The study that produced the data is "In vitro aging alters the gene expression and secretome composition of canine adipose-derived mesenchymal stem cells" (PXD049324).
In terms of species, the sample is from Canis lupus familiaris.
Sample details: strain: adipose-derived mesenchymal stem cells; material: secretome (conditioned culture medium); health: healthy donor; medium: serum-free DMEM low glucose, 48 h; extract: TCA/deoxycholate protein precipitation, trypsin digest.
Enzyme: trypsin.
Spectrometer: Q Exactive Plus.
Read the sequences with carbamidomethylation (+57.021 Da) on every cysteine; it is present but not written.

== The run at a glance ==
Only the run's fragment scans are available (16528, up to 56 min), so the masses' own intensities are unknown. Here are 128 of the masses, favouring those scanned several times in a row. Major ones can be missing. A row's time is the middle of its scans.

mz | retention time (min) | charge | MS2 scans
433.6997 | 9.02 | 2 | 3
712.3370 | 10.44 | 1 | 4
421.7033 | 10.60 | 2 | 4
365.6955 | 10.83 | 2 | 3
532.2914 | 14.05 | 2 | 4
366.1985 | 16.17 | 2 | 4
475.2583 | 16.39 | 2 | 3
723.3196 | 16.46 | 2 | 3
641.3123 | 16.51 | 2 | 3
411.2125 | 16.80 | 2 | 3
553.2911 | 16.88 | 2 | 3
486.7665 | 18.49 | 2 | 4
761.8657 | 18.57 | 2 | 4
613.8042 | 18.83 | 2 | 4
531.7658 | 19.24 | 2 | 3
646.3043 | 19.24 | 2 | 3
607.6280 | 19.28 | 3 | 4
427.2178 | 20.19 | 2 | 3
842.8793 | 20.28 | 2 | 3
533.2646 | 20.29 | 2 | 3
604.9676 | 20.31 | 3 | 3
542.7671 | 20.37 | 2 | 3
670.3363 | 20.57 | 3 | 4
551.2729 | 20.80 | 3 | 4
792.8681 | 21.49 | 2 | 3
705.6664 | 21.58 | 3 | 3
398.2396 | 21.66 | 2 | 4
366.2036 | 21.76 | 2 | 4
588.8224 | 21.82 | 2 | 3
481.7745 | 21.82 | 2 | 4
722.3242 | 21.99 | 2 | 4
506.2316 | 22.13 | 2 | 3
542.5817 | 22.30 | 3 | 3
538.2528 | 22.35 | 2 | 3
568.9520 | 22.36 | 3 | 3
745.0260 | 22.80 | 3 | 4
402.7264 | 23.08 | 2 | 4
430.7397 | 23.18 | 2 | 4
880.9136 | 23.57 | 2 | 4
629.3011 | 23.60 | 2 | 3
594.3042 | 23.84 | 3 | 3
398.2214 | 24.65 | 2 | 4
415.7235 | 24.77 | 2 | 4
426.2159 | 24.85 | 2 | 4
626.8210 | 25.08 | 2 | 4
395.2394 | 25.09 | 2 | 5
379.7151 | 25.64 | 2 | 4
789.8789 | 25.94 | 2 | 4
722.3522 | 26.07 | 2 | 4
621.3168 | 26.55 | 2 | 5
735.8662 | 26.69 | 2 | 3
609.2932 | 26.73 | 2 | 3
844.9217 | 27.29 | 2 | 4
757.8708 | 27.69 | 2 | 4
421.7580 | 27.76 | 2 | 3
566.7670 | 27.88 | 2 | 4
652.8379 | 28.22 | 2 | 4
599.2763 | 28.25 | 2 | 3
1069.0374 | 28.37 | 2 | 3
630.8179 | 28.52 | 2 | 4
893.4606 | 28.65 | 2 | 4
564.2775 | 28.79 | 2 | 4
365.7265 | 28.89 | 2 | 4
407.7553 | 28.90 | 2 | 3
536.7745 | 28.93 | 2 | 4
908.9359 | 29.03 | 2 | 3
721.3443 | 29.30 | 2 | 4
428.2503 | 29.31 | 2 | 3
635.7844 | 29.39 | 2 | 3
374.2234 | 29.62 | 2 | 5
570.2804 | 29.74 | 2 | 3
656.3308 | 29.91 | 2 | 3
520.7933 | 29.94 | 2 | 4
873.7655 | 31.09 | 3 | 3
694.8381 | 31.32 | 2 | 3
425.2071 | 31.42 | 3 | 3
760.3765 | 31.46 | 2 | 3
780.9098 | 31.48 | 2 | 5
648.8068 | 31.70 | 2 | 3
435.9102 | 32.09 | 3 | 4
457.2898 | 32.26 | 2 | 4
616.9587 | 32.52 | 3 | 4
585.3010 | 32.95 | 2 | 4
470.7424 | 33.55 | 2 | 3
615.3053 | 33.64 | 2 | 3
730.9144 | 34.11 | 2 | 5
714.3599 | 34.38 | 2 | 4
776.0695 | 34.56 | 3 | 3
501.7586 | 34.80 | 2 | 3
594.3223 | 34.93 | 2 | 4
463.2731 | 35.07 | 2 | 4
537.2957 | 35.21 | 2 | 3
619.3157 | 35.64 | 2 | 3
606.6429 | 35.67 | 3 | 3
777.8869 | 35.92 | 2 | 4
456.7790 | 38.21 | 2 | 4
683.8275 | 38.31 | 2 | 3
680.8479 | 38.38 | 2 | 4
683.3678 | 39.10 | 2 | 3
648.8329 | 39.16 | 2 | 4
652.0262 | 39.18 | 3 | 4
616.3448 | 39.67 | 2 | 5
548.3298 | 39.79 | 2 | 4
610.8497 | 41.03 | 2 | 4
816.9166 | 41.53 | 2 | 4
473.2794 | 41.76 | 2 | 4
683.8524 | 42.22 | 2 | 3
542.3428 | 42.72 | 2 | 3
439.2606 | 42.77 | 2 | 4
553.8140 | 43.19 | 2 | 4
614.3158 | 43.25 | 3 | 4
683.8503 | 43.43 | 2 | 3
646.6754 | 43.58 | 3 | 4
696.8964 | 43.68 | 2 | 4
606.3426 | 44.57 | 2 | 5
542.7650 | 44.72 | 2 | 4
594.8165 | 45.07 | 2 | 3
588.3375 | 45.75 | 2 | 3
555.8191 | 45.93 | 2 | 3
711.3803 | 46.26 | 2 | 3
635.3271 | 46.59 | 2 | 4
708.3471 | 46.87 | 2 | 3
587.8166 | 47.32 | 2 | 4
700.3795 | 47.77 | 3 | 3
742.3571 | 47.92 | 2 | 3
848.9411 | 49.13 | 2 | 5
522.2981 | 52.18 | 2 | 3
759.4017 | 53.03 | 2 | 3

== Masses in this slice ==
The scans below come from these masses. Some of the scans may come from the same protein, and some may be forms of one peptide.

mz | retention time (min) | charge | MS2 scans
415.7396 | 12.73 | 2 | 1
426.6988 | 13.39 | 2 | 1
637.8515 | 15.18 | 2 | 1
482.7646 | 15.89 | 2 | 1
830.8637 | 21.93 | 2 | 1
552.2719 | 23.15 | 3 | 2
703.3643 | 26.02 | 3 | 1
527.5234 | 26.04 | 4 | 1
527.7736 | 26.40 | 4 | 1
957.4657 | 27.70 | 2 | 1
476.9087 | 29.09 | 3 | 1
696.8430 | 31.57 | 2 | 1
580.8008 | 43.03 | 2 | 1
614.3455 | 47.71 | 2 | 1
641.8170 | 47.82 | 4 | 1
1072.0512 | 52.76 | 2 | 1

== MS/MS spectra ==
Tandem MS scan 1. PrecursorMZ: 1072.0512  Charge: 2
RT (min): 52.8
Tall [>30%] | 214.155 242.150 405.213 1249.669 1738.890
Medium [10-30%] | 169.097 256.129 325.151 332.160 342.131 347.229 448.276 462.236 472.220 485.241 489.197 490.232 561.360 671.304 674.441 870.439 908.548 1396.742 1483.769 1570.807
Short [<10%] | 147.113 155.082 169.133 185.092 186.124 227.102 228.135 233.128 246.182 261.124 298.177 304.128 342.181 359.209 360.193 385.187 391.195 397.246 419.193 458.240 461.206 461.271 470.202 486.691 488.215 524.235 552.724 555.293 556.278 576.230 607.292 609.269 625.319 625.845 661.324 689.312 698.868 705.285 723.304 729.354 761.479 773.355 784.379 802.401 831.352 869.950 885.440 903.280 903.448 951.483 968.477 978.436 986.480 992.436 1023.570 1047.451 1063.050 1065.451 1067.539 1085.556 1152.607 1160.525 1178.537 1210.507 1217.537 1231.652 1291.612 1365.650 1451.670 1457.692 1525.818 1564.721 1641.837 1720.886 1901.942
Peptide call: QLYPASSFPEDFSILTTVK, probability 0.99
Ions assigned: 1249.669 (y11); 242.150 (b2); 214.155 (a2); 405.213 (b3); 1738.890 (y16); 256.129 (int PAS); 169.097 (int PA); 561.360 (y5); 908.548 (y8); 448.276 (y4); 1396.742 (y12); 1570.807 (y14); 342.131 (int PED); 485.241 (b4-NH3); 1483.769 (y13); 489.197 (int FPED); 490.232 (int PASSF); 347.229 (y3); 332.160 (int YPA); 674.441 (y6); 761.479 (y7); 147.113 (y1); 261.124 (int YP); 951.483 (y17^2); 1023.570 (y9); 869.950 (y16^2); 1901.942 (y17); 246.182 (y2); 1641.837 (y15); 1152.607 (y10); 689.312 (int PEDFSI); 556.278 (b5-NH3); 576.230 (int PEDFS); 1720.886 (y16-H2O); 419.193 (int YPAS); 233.128 (int YP-CO); 227.102 (int PE); 1231.652 (y11-H2O); 461.206 (int SFPE); 729.354 (b7-H2O); 1217.537 (b11-H2O); 1063.050 (p-H2O^2); 555.293 (b5-H2O); 1564.721 (b14-H2O); 698.868 (y12^2)

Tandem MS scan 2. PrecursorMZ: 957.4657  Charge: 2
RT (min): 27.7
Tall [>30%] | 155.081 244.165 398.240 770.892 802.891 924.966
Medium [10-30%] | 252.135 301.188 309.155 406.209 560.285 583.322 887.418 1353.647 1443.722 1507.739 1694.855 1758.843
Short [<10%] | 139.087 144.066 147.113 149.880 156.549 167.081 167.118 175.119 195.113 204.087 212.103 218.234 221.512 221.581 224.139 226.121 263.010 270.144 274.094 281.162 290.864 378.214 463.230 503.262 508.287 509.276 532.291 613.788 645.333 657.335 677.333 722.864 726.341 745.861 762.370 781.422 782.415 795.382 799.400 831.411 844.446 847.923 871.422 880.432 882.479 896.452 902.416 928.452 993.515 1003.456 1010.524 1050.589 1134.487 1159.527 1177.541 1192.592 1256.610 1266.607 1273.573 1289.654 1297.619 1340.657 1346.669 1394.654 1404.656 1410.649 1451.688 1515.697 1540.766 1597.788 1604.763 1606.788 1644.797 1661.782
Peptide call: GPPGPPGPPGVTGM[+15.9949]DGQPGPK selected as M+1, probability 0.99
Ions assigned: 398.240 (y4); 155.081 (b2); 770.892 (y17-CH4SO^2); 924.966 (p-CH4SO^2); 244.165 (y2); 802.891 (y17^2); 309.155 (b4); 406.209 (b5); 252.135 (b3); 583.322 (y6); 560.285 (b7); 1443.722 (y16-CH4SO); 1694.855 (y19-CH4SO); 1507.739 (y16); 301.188 (y3); 1353.647 (y14); 1758.843 (y19); 1597.788 (y18-CH4SO); 896.452 (y20-CH4SO^2); 1289.654 (y14-CH4SO); 503.262 (b6); 1346.669 (y15-CH4SO); 677.333 (y14^2); 928.452 (y20^2); 378.214 (a5); 1451.688 (b17-CH4SO); 1515.697 (b17); 1003.456 (y10); 1661.782 (y18); 147.113 (y1); 745.861 (y16-NH3^2); 1192.592 (y13-CH4SO); 1410.649 (y15); 281.162 (a4); 871.422 (y19-NH3^2); 1159.527 (y12); 902.416 (y9); 1604.763 (y17); 532.291 (a7); 1256.610 (y13); 1266.607 (b15-CH4SO); 509.276 (y5-NH3); 1644.797 (y18-NH3); 993.515 (b12-H2O); 657.335 (b8); 226.121 (int QP); 799.400 (y18-CH4SO^2); 224.139 (a3); 167.118 (int PP-CO); 831.411 (y18^2); 195.113 (int PP)

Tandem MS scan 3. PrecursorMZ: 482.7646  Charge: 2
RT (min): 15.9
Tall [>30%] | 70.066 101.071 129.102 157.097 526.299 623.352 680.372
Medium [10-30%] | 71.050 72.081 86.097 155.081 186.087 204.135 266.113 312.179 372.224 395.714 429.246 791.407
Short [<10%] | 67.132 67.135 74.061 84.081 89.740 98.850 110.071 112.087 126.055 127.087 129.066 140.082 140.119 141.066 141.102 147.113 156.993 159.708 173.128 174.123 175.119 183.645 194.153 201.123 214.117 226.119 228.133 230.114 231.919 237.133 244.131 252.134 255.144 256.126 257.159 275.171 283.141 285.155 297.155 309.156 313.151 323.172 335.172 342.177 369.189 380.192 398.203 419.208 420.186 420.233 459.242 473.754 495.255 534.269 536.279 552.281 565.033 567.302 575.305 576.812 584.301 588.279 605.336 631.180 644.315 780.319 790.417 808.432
Peptide call: GVQGPPGPAGK, probability 0.99
Ions assigned: 129.102 (a2); 101.071 (immonium Q); 623.352 (y7); 526.299 (y6); 680.372 (y8); 70.066 (immonium P); 157.097 (b2); 72.081 (immonium V); 429.246 (y5); 372.224 (y4); 312.179 (y7^2); 155.081 (int GP); 204.135 (y2); 186.087 (int QG); 791.407 (y9-NH3); 127.087 (int GP-CO); 84.081 (immonium K-NH3); 342.177 (b4); 147.113 (y1); 285.155 (b3); 252.134 (int GPP); 380.192 (int QGPP); 323.172 (int PGPA); 283.141 (int QGP); 473.754 (p-H2O^2); 309.156 (int GPPG); 808.432 (y9); 226.119 (int GPA); 257.159 (a3); 275.171 (y3); 228.133 (int VQ); 129.066 (int AG); 536.279 (b6)

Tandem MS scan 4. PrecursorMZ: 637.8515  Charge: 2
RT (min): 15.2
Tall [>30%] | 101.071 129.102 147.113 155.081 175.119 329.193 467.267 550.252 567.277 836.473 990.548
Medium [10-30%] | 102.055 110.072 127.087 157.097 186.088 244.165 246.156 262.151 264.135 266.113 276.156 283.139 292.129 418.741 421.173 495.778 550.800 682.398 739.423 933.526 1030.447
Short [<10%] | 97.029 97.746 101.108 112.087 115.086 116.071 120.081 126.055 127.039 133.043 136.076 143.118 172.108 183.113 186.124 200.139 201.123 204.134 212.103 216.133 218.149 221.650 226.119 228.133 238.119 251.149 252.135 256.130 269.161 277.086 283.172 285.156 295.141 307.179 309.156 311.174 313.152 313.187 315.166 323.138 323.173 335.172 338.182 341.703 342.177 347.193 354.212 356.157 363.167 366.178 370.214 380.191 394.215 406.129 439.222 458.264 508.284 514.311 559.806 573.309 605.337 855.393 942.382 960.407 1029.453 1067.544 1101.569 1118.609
Relative to scan 3, this peptide measures about 310.17 Da heavier. Recurring here: that scan's b2, b3 and b4. Shifted by that mass: that scan's y2 to 514.311 (y5 here), y4 to 682.398 (y7 here), y5 to 739.423 (y8 here), y6 to 836.473 (y9 here), y7 to 933.526 (y10 here).
Peptide call: GVQGPPGPAGKPGR, probability 0.99
Ions assigned: 467.267 (y10^2); 129.102 (a2); 836.473 (y9); 101.071 (immonium Q); 990.548 (y11); 329.193 (y3); 175.119 (y1); 155.081 (int GP); 933.526 (y10); 127.087 (int GP-CO); 739.423 (y8); 418.741 (y9^2); 682.398 (y7); 157.097 (b2); 495.778 (y11^2); 186.088 (int QG); 550.800 (b13^2); 283.139 (int QGP); 341.703 (y7^2); 285.156 (b3); 342.177 (b4); 514.311 (y5); 226.119 (int GPA); 186.124 (int GK); 370.214 (y8^2); 252.135 (int GPP); 1118.609 (y12); 559.806 (y12^2); 228.133 (int VQ); 112.087 (immonium R-NH3); 354.212 (int PAGK); 508.284 (int PGPAGK); 323.173 (int PGPA); 380.191 (int QGPP); 200.139 (int VQ-CO); 309.156 (int GPPG); 101.108 (immonium K)

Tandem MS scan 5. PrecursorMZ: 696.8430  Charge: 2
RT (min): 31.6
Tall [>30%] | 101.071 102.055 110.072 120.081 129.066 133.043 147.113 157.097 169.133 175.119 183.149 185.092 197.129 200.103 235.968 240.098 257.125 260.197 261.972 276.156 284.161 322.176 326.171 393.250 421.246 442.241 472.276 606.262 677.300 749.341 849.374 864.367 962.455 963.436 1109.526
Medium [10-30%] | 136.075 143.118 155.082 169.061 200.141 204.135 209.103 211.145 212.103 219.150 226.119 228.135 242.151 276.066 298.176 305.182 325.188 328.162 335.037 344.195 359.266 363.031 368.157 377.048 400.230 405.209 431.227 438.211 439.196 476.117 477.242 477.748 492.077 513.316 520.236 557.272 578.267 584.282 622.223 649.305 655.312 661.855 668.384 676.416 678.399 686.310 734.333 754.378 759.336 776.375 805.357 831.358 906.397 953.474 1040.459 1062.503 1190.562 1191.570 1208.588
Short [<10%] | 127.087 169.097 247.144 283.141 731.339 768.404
Peptide call: SPVFLYEDHTGK, probability 0.99
Ions assigned: 185.092 (b2); 110.072 (immonium H); 147.113 (y1); 284.161 (b3); 157.097 (a2); 1109.526 (y9); 849.374 (y7); 962.455 (y8); 442.241 (y4); 102.055 (immonium E); 120.081 (immonium F); 431.227 (b4); 136.075 (immonium Y); 1191.570 (y10-NH3); 305.182 (y3); 344.195 (int PVF); 686.310 (y6); 1208.588 (y10); 204.135 (y2); 831.358 (y7-H2O); 557.272 (y5)

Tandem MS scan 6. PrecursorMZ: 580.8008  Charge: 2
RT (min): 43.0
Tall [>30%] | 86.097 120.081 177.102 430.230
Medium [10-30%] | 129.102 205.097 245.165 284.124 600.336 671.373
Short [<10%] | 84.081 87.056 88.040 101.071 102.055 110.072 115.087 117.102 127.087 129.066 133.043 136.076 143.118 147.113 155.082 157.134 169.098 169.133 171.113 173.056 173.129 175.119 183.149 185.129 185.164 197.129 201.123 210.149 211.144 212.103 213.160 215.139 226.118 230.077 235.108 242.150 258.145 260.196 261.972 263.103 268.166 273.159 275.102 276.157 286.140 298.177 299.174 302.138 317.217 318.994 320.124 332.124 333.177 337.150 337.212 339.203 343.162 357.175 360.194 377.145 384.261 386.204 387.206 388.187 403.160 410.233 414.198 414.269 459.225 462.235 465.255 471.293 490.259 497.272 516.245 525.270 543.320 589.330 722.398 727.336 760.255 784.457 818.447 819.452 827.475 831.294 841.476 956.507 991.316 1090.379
Peptide call: GFDGLAGLPGEK, probability 0.99
Ions assigned: 430.230 (y4); 177.102 (a2); 120.081 (immonium F); 86.097 (immonium L/I); 671.373 (y7); 205.097 (b2); 600.336 (y6); 284.124 (int PGE); 129.102 (y1-H2O); 101.071 (int AG-CO); 147.113 (y1); 155.082 (int PG); 320.124 (b3); 333.177 (y3); 258.145 (y2-H2O); 956.507 (y10); 84.081 (immonium K-NH3); 841.476 (y9); 143.118 (int GL-CO); 286.140 (int DGL); 171.113 (int GL); 276.157 (y2); 242.150 (int GLA); 263.103 (int FD); 377.145 (b4); 543.320 (y5); 784.457 (y8); 102.055 (immonium E); 299.174 (int GLAG); 88.040 (immonium D); 211.144 (int LP); 157.134 (int LA-CO); 357.175 (int DGLA); 268.166 (int GLP); 183.149 (int LP-CO); 235.108 (int FD-CO); 185.129 (int LA); 129.066 (int AG); 173.056 (int DG); 339.203 (int AGLP); 127.087 (int PG-CO)

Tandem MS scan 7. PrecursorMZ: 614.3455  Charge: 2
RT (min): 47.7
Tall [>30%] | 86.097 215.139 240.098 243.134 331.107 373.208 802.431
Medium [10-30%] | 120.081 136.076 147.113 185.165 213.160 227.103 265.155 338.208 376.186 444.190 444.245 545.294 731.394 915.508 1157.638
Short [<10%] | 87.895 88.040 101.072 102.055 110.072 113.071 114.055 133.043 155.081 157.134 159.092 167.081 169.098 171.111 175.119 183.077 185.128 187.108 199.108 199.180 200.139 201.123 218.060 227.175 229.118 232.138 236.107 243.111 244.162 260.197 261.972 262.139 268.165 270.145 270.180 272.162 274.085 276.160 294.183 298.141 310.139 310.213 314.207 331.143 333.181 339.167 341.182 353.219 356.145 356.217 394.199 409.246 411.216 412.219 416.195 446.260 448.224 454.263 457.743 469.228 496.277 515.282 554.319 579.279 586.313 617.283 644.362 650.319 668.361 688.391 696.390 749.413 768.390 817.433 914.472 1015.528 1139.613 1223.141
Peptide call: VLTPEELLADK, probability 0.99
Ions assigned: 86.097 (immonium L/I); 185.165 (a2); 147.113 (y1); 213.160 (b2); 914.472 (y8); 457.743 (y8^2); 102.055 (immonium E); 446.260 (y4); 817.433 (y7); 1015.528 (y9); 688.391 (y6); 262.139 (y2); 314.207 (b3); 333.181 (y3); 88.040 (immonium D)

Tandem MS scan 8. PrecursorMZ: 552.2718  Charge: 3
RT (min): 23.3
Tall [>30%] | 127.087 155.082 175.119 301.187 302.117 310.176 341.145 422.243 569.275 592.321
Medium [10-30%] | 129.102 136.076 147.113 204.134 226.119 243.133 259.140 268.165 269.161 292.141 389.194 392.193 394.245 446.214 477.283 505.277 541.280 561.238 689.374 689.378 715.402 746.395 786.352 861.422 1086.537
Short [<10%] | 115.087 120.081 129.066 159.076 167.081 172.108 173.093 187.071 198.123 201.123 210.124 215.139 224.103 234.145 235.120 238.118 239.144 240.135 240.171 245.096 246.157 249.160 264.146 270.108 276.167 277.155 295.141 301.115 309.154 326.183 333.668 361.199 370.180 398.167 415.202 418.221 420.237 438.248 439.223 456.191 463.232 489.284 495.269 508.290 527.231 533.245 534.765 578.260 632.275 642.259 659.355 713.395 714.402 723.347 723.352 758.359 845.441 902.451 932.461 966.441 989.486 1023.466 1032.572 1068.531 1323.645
Peptide call: PGLP[+15.9949]GMPGADGPPGHPGK, probability 0.55; or PGLPGM[+15.9949]PGADGPPGHPGK, probability 0.45
These differ only in where the modification sits.
Ions assigned, taking the likeliest candidate: 155.082 (b2); 301.187 (y3); 569.275 (b6); 302.117 (int P[+15.9949]GM); 592.321 (y6); 127.087 (a2); 341.145 (int PGAD); 746.395 (y8); 129.102 (y1-H2O); 147.113 (y1); 1086.537 (y12); 446.214 (int PGHPG); 204.134 (y2); 268.165 (b3); 861.422 (y9); 226.119 (int PGA); 292.141 (int PGH); 389.194 (int PPGH); 541.280 (a6); 689.374 (y7); 398.167 (int PGADG); 723.347 (b8); 456.191 (int P[+15.9949]GMPG); 240.171 (a3); 989.486 (y11); 932.461 (y10); 420.237 (y4-H2O); 235.120 (int HP); 438.248 (y4); 309.154 (int GPPG); 534.765 (y12-H2O^2); 129.066 (int GA); 187.071 (int AD); 159.076 (int AD-CO); 495.269 (y5); 1068.531 (y12-H2O); 415.202 (int LP[+15.9949]GM); 527.231 (int P[+15.9949]GMPGA); 966.441 (b11); 301.115 (int GADG); 270.108 (int DGP)

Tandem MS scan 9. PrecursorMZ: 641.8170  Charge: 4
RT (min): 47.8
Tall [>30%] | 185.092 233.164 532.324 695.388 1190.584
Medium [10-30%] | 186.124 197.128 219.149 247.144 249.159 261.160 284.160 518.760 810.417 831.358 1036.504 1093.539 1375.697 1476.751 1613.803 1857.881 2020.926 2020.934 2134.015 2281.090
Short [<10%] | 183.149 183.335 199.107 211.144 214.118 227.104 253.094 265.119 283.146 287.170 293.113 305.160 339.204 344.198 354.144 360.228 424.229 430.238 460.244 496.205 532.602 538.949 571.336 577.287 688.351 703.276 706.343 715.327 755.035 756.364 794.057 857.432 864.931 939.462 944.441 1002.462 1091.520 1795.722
Against scan 5, this peptide measures about 1171.57 Da heavier. Recurring here: that scan's b2 and b3. Moved by the same mass: scan 5's y2 to 1375.697 (y12 here), y3 to 1476.751 (y13 here), y4 to 1613.803 (y14 here), y6 to 1857.881 (y16 here), y7 to 2020.934 (y17 here).
Peptide call: SPVFLYEDHTGKPGPEDYPLFR, probability 0.99
Ions assigned: 1190.584 (y10); 695.388 (y5); 185.092 (b2); 233.164 (int FL-CO); 532.324 (y4); 219.149 (int VF-CO); 197.128 (int PV); 247.144 (int VF); 1093.539 (y9); 810.417 (y6); 284.160 (b3); 2281.090 (y19); 2020.934 (y17); 518.760 (y8^2); 261.160 (int FL); 1613.803 (y14); 1857.881 (y16); 2134.015 (y18); 1375.697 (y12); 186.124 (int GK); 1036.504 (y8); 1476.751 (y13); 688.351 (y12^2); 424.229 (int HTGK); 344.198 (int PVF); 715.327 (int PEDYPL); 1002.462 (y17-NH3^2); 227.104 (int PE); 939.462 (y7); 305.160 (y2-NH3); 354.144 (int DHT); 253.094 (int DH); 265.119 (int YE-CO); 864.931 (y15^2); 183.149 (int PL-CO); 496.205 (int PGPED); 293.113 (int YE); 794.057 (y20^3); 360.228 (int VFL); 287.170 (int TGK); 199.107 (int PE-CO); 756.364 (b14-NH3^2); 211.144 (int PL)

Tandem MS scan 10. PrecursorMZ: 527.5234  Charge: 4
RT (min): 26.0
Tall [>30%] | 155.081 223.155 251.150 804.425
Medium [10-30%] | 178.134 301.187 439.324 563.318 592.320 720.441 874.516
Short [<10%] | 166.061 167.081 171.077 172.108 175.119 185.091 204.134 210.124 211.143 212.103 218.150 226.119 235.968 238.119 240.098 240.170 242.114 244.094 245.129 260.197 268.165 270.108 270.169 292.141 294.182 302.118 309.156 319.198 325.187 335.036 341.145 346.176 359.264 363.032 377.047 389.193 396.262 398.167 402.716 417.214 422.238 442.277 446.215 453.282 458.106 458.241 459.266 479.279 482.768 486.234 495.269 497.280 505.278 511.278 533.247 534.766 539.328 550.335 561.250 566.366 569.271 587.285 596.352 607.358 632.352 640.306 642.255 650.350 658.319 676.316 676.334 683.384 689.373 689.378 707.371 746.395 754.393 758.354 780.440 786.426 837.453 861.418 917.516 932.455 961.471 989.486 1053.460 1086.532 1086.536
Peptide call: GPLGKPGLPGM[+15.9949]PGADGPPGHPGK, probability 0.99
Ions assigned: 155.081 (b2); 301.187 (y3); 592.320 (y6); 720.441 (b8); 874.516 (b10); 302.118 (int PGM[+15.9949]); 746.395 (y8); 341.145 (int PGAD); 268.165 (b3); 453.282 (b5); 292.141 (int PGH); 204.134 (y2); 569.271 (int PGLPGM[+15.9949]); 486.234 (y11-H2O^2); 689.373 (y7); 861.418 (y9); 1086.532 (y12); 398.167 (int PGADG); 226.119 (int PGA); 446.215 (int PGHPG); 389.193 (int PPGH); 989.486 (y11); 607.358 (b7); 396.262 (int PLGK); 270.108 (int DGP); 325.187 (b4); 511.278 (b11^2); 932.455 (y10); 495.269 (y5); 309.156 (int GPPG); 422.238 (int PGLPG); 240.170 (a3); 534.766 (y12-H2O^2); 244.094 (int GAD); 550.335 (b6)

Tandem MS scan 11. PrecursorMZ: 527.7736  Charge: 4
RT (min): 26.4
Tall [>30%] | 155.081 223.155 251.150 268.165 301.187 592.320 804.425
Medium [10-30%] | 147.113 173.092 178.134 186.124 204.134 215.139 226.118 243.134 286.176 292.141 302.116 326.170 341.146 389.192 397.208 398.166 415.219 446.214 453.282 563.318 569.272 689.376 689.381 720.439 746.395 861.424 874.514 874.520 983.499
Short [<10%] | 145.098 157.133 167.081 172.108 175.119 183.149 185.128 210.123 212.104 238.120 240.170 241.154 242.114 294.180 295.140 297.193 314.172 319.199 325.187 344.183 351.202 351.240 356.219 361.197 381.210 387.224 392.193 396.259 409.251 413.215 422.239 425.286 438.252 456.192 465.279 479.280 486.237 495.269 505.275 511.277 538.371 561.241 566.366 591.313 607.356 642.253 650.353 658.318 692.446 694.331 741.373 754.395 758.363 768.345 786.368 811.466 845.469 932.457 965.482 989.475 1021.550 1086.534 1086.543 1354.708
Peptide call: GPLGKPGLPGM[+15.9949]PGADGPPGHPGK selected as M+1, probability 0.95
Ions assigned: 155.081 (b2); 301.187 (y3); 592.320 (y6); 268.165 (b3); 302.116 (int PGM[+15.9949]); 720.439 (b8); 746.395 (y8); 341.146 (int PGAD); 186.124 (y2-H2O); 147.113 (y1); 453.282 (b5); 204.134 (y2); 292.141 (int PGH); 874.514 (b10); 689.376 (y7); 446.214 (int PGHPG); 569.272 (int PGLPGM[+15.9949]); 226.118 (int PGA); 861.424 (y9); 389.192 (int PPGH); 398.166 (int PGADG); 1086.534 (y12); 240.170 (a3); 607.356 (b7); 325.187 (b4); 511.277 (b11^2); 396.259 (int PLGK); 989.475 (y11); 456.192 (int PGM[+15.9949]PG); 422.239 (int PGLPG); 932.457 (y10); 694.331 (y15^2); 692.446 (a8); 495.269 (y5); 409.251 (b9^2); 425.286 (a5); 486.237 (y11-H2O^2); 1021.550 (b11); 1354.708 (b16-CH4SO); 297.193 (a4)

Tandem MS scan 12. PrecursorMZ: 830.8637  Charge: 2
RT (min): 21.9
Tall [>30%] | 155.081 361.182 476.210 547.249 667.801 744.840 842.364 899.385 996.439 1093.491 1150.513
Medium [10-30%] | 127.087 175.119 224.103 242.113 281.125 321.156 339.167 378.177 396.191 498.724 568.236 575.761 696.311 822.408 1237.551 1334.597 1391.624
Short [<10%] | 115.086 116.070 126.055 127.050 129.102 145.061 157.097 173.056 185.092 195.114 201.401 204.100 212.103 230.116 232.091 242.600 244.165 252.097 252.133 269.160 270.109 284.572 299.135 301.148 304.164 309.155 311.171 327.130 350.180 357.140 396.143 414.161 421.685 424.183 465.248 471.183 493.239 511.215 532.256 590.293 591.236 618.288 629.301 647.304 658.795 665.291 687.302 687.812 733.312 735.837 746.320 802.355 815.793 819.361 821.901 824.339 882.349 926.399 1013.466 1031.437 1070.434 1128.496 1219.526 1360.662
Peptide call: GDPGPSGPPGPPGDDGER, probability 0.99
Ions assigned: 744.840 (y16^2); 547.249 (y11^2); 996.439 (y10); 1093.491 (y11); 361.182 (y3); 842.364 (y8); 1150.513 (y12); 155.081 (int PG); 476.210 (y4); 899.385 (y9); 667.801 (y14^2); 175.119 (y1); 696.311 (y15^2); 1237.551 (y13); 568.236 (b7); 127.087 (int PG-CO); 1391.624 (y15); 339.167 (int PGPS); 1334.597 (y14); 498.724 (y10^2); 575.761 (y12^2); 242.113 (a3); 327.130 (b4); 493.239 (int PGPSGP); 511.215 (b6); 252.133 (int PGP); 252.097 (b3-H2O); 735.837 (y16-H2O^2); 185.092 (int PS); 270.109 (b3); 1013.466 (b12); 424.183 (b5); 299.135 (a4); 819.361 (b10); 157.097 (int PS-CO); 665.291 (b8); 309.155 (int GPPG); 658.795 (y14-H2O^2); 591.236 (y5); 1219.526 (y13-H2O); 173.056 (b2); 304.164 (y2); 687.302 (y15-H2O^2); 145.061 (a2); 195.114 (int PP); 802.355 (y17^2)

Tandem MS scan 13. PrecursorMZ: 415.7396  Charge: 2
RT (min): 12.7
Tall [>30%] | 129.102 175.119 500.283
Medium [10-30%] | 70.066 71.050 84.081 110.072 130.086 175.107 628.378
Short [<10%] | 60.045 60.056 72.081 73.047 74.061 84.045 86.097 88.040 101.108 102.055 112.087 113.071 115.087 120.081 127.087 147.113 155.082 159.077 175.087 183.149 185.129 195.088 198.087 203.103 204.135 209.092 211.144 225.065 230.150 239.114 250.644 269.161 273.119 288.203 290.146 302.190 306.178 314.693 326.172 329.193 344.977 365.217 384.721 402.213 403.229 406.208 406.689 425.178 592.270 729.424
Peptide call: TTKPLDR, probability 0.99
Ions assigned: 500.283 (y4); 175.119 (y1); 84.081 (immonium K-NH3); 70.066 (immonium P); 628.378 (y5); 175.107 (a2); 230.150 (int TK); 314.693 (y5^2); 74.061 (a1); 203.103 (b2); 306.178 (y5-NH3^2); 86.097 (immonium L/I); 250.644 (y4^2); 273.119 (y2-NH3); 112.087 (immonium R-NH3); 403.229 (y3); 183.149 (int PL-CO); 326.172 (int PLD); 290.146 (y2); 211.144 (int PL); 729.424 (y6); 365.217 (y6^2); 101.108 (immonium K); 88.040 (immonium D)

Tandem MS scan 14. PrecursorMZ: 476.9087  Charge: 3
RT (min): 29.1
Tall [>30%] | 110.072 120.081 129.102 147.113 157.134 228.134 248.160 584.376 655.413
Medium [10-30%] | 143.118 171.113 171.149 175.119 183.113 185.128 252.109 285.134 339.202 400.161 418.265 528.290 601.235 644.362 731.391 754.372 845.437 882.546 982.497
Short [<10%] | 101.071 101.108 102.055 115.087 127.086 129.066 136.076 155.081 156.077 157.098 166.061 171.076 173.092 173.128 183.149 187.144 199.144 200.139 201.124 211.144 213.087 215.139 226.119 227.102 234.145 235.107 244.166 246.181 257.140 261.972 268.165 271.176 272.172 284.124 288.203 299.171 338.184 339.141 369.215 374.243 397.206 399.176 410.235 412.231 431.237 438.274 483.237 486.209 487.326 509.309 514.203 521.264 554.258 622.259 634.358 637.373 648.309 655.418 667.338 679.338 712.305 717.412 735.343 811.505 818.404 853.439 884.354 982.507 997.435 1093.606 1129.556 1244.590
Peptide call: ALDFHNSPEGITK, probability 0.99
Ions assigned: 157.134 (a2); 110.072 (immonium H); 129.102 (y1-H2O); 147.113 (y1); 248.160 (y2); 120.081 (immonium F); 982.497 (y9); 845.437 (y8); 400.161 (int DFH); 644.362 (y6); 185.128 (b2); 731.391 (y7); 418.265 (y4); 102.055 (immonium E); 1244.590 (y11); 284.124 (int PEG); 514.203 (int DFHN); 201.124 (y4-NH3^2); 397.206 (int PEGI); 339.141 (int HNS); 399.176 (int FHN); 101.108 (immonium K); 486.209 (int FHNS); 679.338 (y12^2); 483.237 (y9-NH3^2); 1129.556 (y10)

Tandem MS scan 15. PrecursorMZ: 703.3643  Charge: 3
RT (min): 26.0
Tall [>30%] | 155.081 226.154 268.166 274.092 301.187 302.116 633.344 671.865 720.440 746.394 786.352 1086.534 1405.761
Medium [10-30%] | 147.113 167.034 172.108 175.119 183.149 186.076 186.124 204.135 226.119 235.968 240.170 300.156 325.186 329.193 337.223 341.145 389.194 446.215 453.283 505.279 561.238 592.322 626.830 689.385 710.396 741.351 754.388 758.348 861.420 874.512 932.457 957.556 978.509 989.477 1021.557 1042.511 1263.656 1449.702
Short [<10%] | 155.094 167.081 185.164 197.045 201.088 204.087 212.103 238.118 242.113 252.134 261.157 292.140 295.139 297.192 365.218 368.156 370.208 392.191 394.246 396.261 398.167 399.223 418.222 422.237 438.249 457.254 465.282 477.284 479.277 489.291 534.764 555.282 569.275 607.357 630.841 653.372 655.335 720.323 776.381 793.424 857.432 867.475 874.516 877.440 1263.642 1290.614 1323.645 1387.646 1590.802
Peptide call: GPLGKPGLPGM[+15.9949]PGADGPPGHPGK selected as M+1, probability 0.80; or GPLGKPGLP[+15.9949]GMPGADGPPGHPGK selected as M+1, probability 0.20
These differ only in where the modification sits.
Ions assigned, taking the likeliest candidate: 155.081 (b2); 1086.534 (y12); 301.187 (y3); 746.394 (y8); 720.440 (b8); 268.166 (b3); 302.116 (int PGM[+15.9949]); 186.124 (y2-H2O); 341.145 (int PGAD); 861.420 (y9); 446.215 (int PGHPG); 957.556 (b11-CH4SO); 453.283 (b5); 592.322 (y6); 147.113 (y1); 1021.557 (b11); 325.186 (b4); 226.119 (int PGA); 204.135 (y2); 240.170 (a3); 989.477 (y11); 932.457 (y10); 389.194 (int PPGH); 396.261 (int PLGK); 1323.645 (y15-CH4SO); 252.134 (int GPP); 1387.646 (y15); 569.275 (int PGLPGM[+15.9949]); 874.516 (b10); 297.192 (a4); 365.218 (int PGLP); 607.357 (b7); 422.237 (int PGLPG); 438.249 (y4); 1590.802 (y18-CH4SO); 398.167 (int PGADG); 534.764 (y12-H2O^2); 292.140 (int PGH)

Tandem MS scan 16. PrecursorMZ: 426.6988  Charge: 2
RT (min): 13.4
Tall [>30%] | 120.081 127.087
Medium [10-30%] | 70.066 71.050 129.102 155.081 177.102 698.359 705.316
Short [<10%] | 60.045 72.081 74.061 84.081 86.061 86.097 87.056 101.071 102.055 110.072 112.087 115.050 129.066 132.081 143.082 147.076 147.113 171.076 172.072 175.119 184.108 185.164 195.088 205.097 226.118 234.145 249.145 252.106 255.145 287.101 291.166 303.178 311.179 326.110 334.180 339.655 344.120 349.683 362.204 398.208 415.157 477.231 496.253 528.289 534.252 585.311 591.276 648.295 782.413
Peptide call: FGGGGDAGSK, probability 0.90
Ions assigned: 120.081 (immonium F); 705.316 (y9); 177.102 (a2); 129.102 (y1-H2O); 362.204 (y4); 205.097 (b2); 147.113 (y1); 291.166 (y3); 84.081 (immonium K-NH3); 648.295 (y8); 234.145 (y2); 115.050 (int GG); 591.276 (y7); 87.056 (int GG-CO); 287.101 (int GGGD); 101.071 (int AG-CO); 172.072 (int GGG); 129.066 (int AG); 477.231 (y5); 534.252 (y6); 60.045 (immonium S)

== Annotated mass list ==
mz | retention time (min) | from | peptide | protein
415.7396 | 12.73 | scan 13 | TTKPLDR | Fibrillar collagen NC1 domain-containing protein (A0A8C0P7S8)
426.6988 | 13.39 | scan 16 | FGGGGDAGSK | Fibrillar collagen NC1 domain-containing protein (A0A8C0P7S8)
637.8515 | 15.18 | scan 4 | GVQGPPGPAGKPGR | Fibrillar collagen NC1 domain-containing protein (A0A8C0P7S8)
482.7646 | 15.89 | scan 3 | GVQGPPGPAGK | Fibrillar collagen NC1 domain-containing protein (A0A8C0P7S8)
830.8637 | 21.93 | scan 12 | GDPGPSGPPGPPGDDGER | Fibrillar collagen NC1 domain-containing protein (A0A8C0P7S8)
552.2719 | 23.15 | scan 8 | PGLP[+15.9949]GMPGADGPPGHPGK (site uncertain) | Fibrillar collagen NC1 domain-containing protein (A0A8C0P7S8)
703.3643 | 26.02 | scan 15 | GPLGKPGLPGM[+15.9949]PGADGPPGHPGK selected as M+1 (site uncertain) | Fibrillar collagen NC1 domain-containing protein (A0A8C0P7S8)
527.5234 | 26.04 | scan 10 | GPLGKPGLPGM[+15.9949]PGADGPPGHPGK | Fibrillar collagen NC1 domain-containing protein (A0A8C0P7S8)
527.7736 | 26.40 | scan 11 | GPLGKPGLPGM[+15.9949]PGADGPPGHPGK selected as M+1 | Fibrillar collagen NC1 domain-containing protein (A0A8C0P7S8)
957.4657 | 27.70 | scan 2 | GPPGPPGPPGVTGM[+15.9949]DGQPGPK selected as M+1 | Fibrillar collagen NC1 domain-containing protein (A0A8C0P7S8)
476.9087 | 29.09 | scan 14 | ALDFHNSPEGITK | a variant or close relative of Fibrillar collagen NC1 domain-containing protein (A0A8C0P7S8)
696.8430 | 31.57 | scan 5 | SPVFLYEDHTGK | Fibrillar collagen NC1 domain-containing protein (A0A8C0P7S8)
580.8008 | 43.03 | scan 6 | GFDGLAGLPGEK | Fibrillar collagen NC1 domain-containing protein (A0A8C0P7S8)
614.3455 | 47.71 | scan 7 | VLTPEELLADK | EIF3J
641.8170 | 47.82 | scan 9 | SPVFLYEDHTGKPGPEDYPLFR | Fibrillar collagen NC1 domain-containing protein (A0A8C0P7S8)
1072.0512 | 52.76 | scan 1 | QLYPASSFPEDFSILTTVK | Fibrillar collagen NC1 domain-containing protein (A0A8C0P7S8)

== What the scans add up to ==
- Scans 1, 2, 3, 4, 5, 6, 8, 9, 10, 11, 12, 13, 14, 15 and 16: 13 peptides of Fibrillar collagen NC1 domain-containing protein (A0A8C0P7S8) or of its close relatives.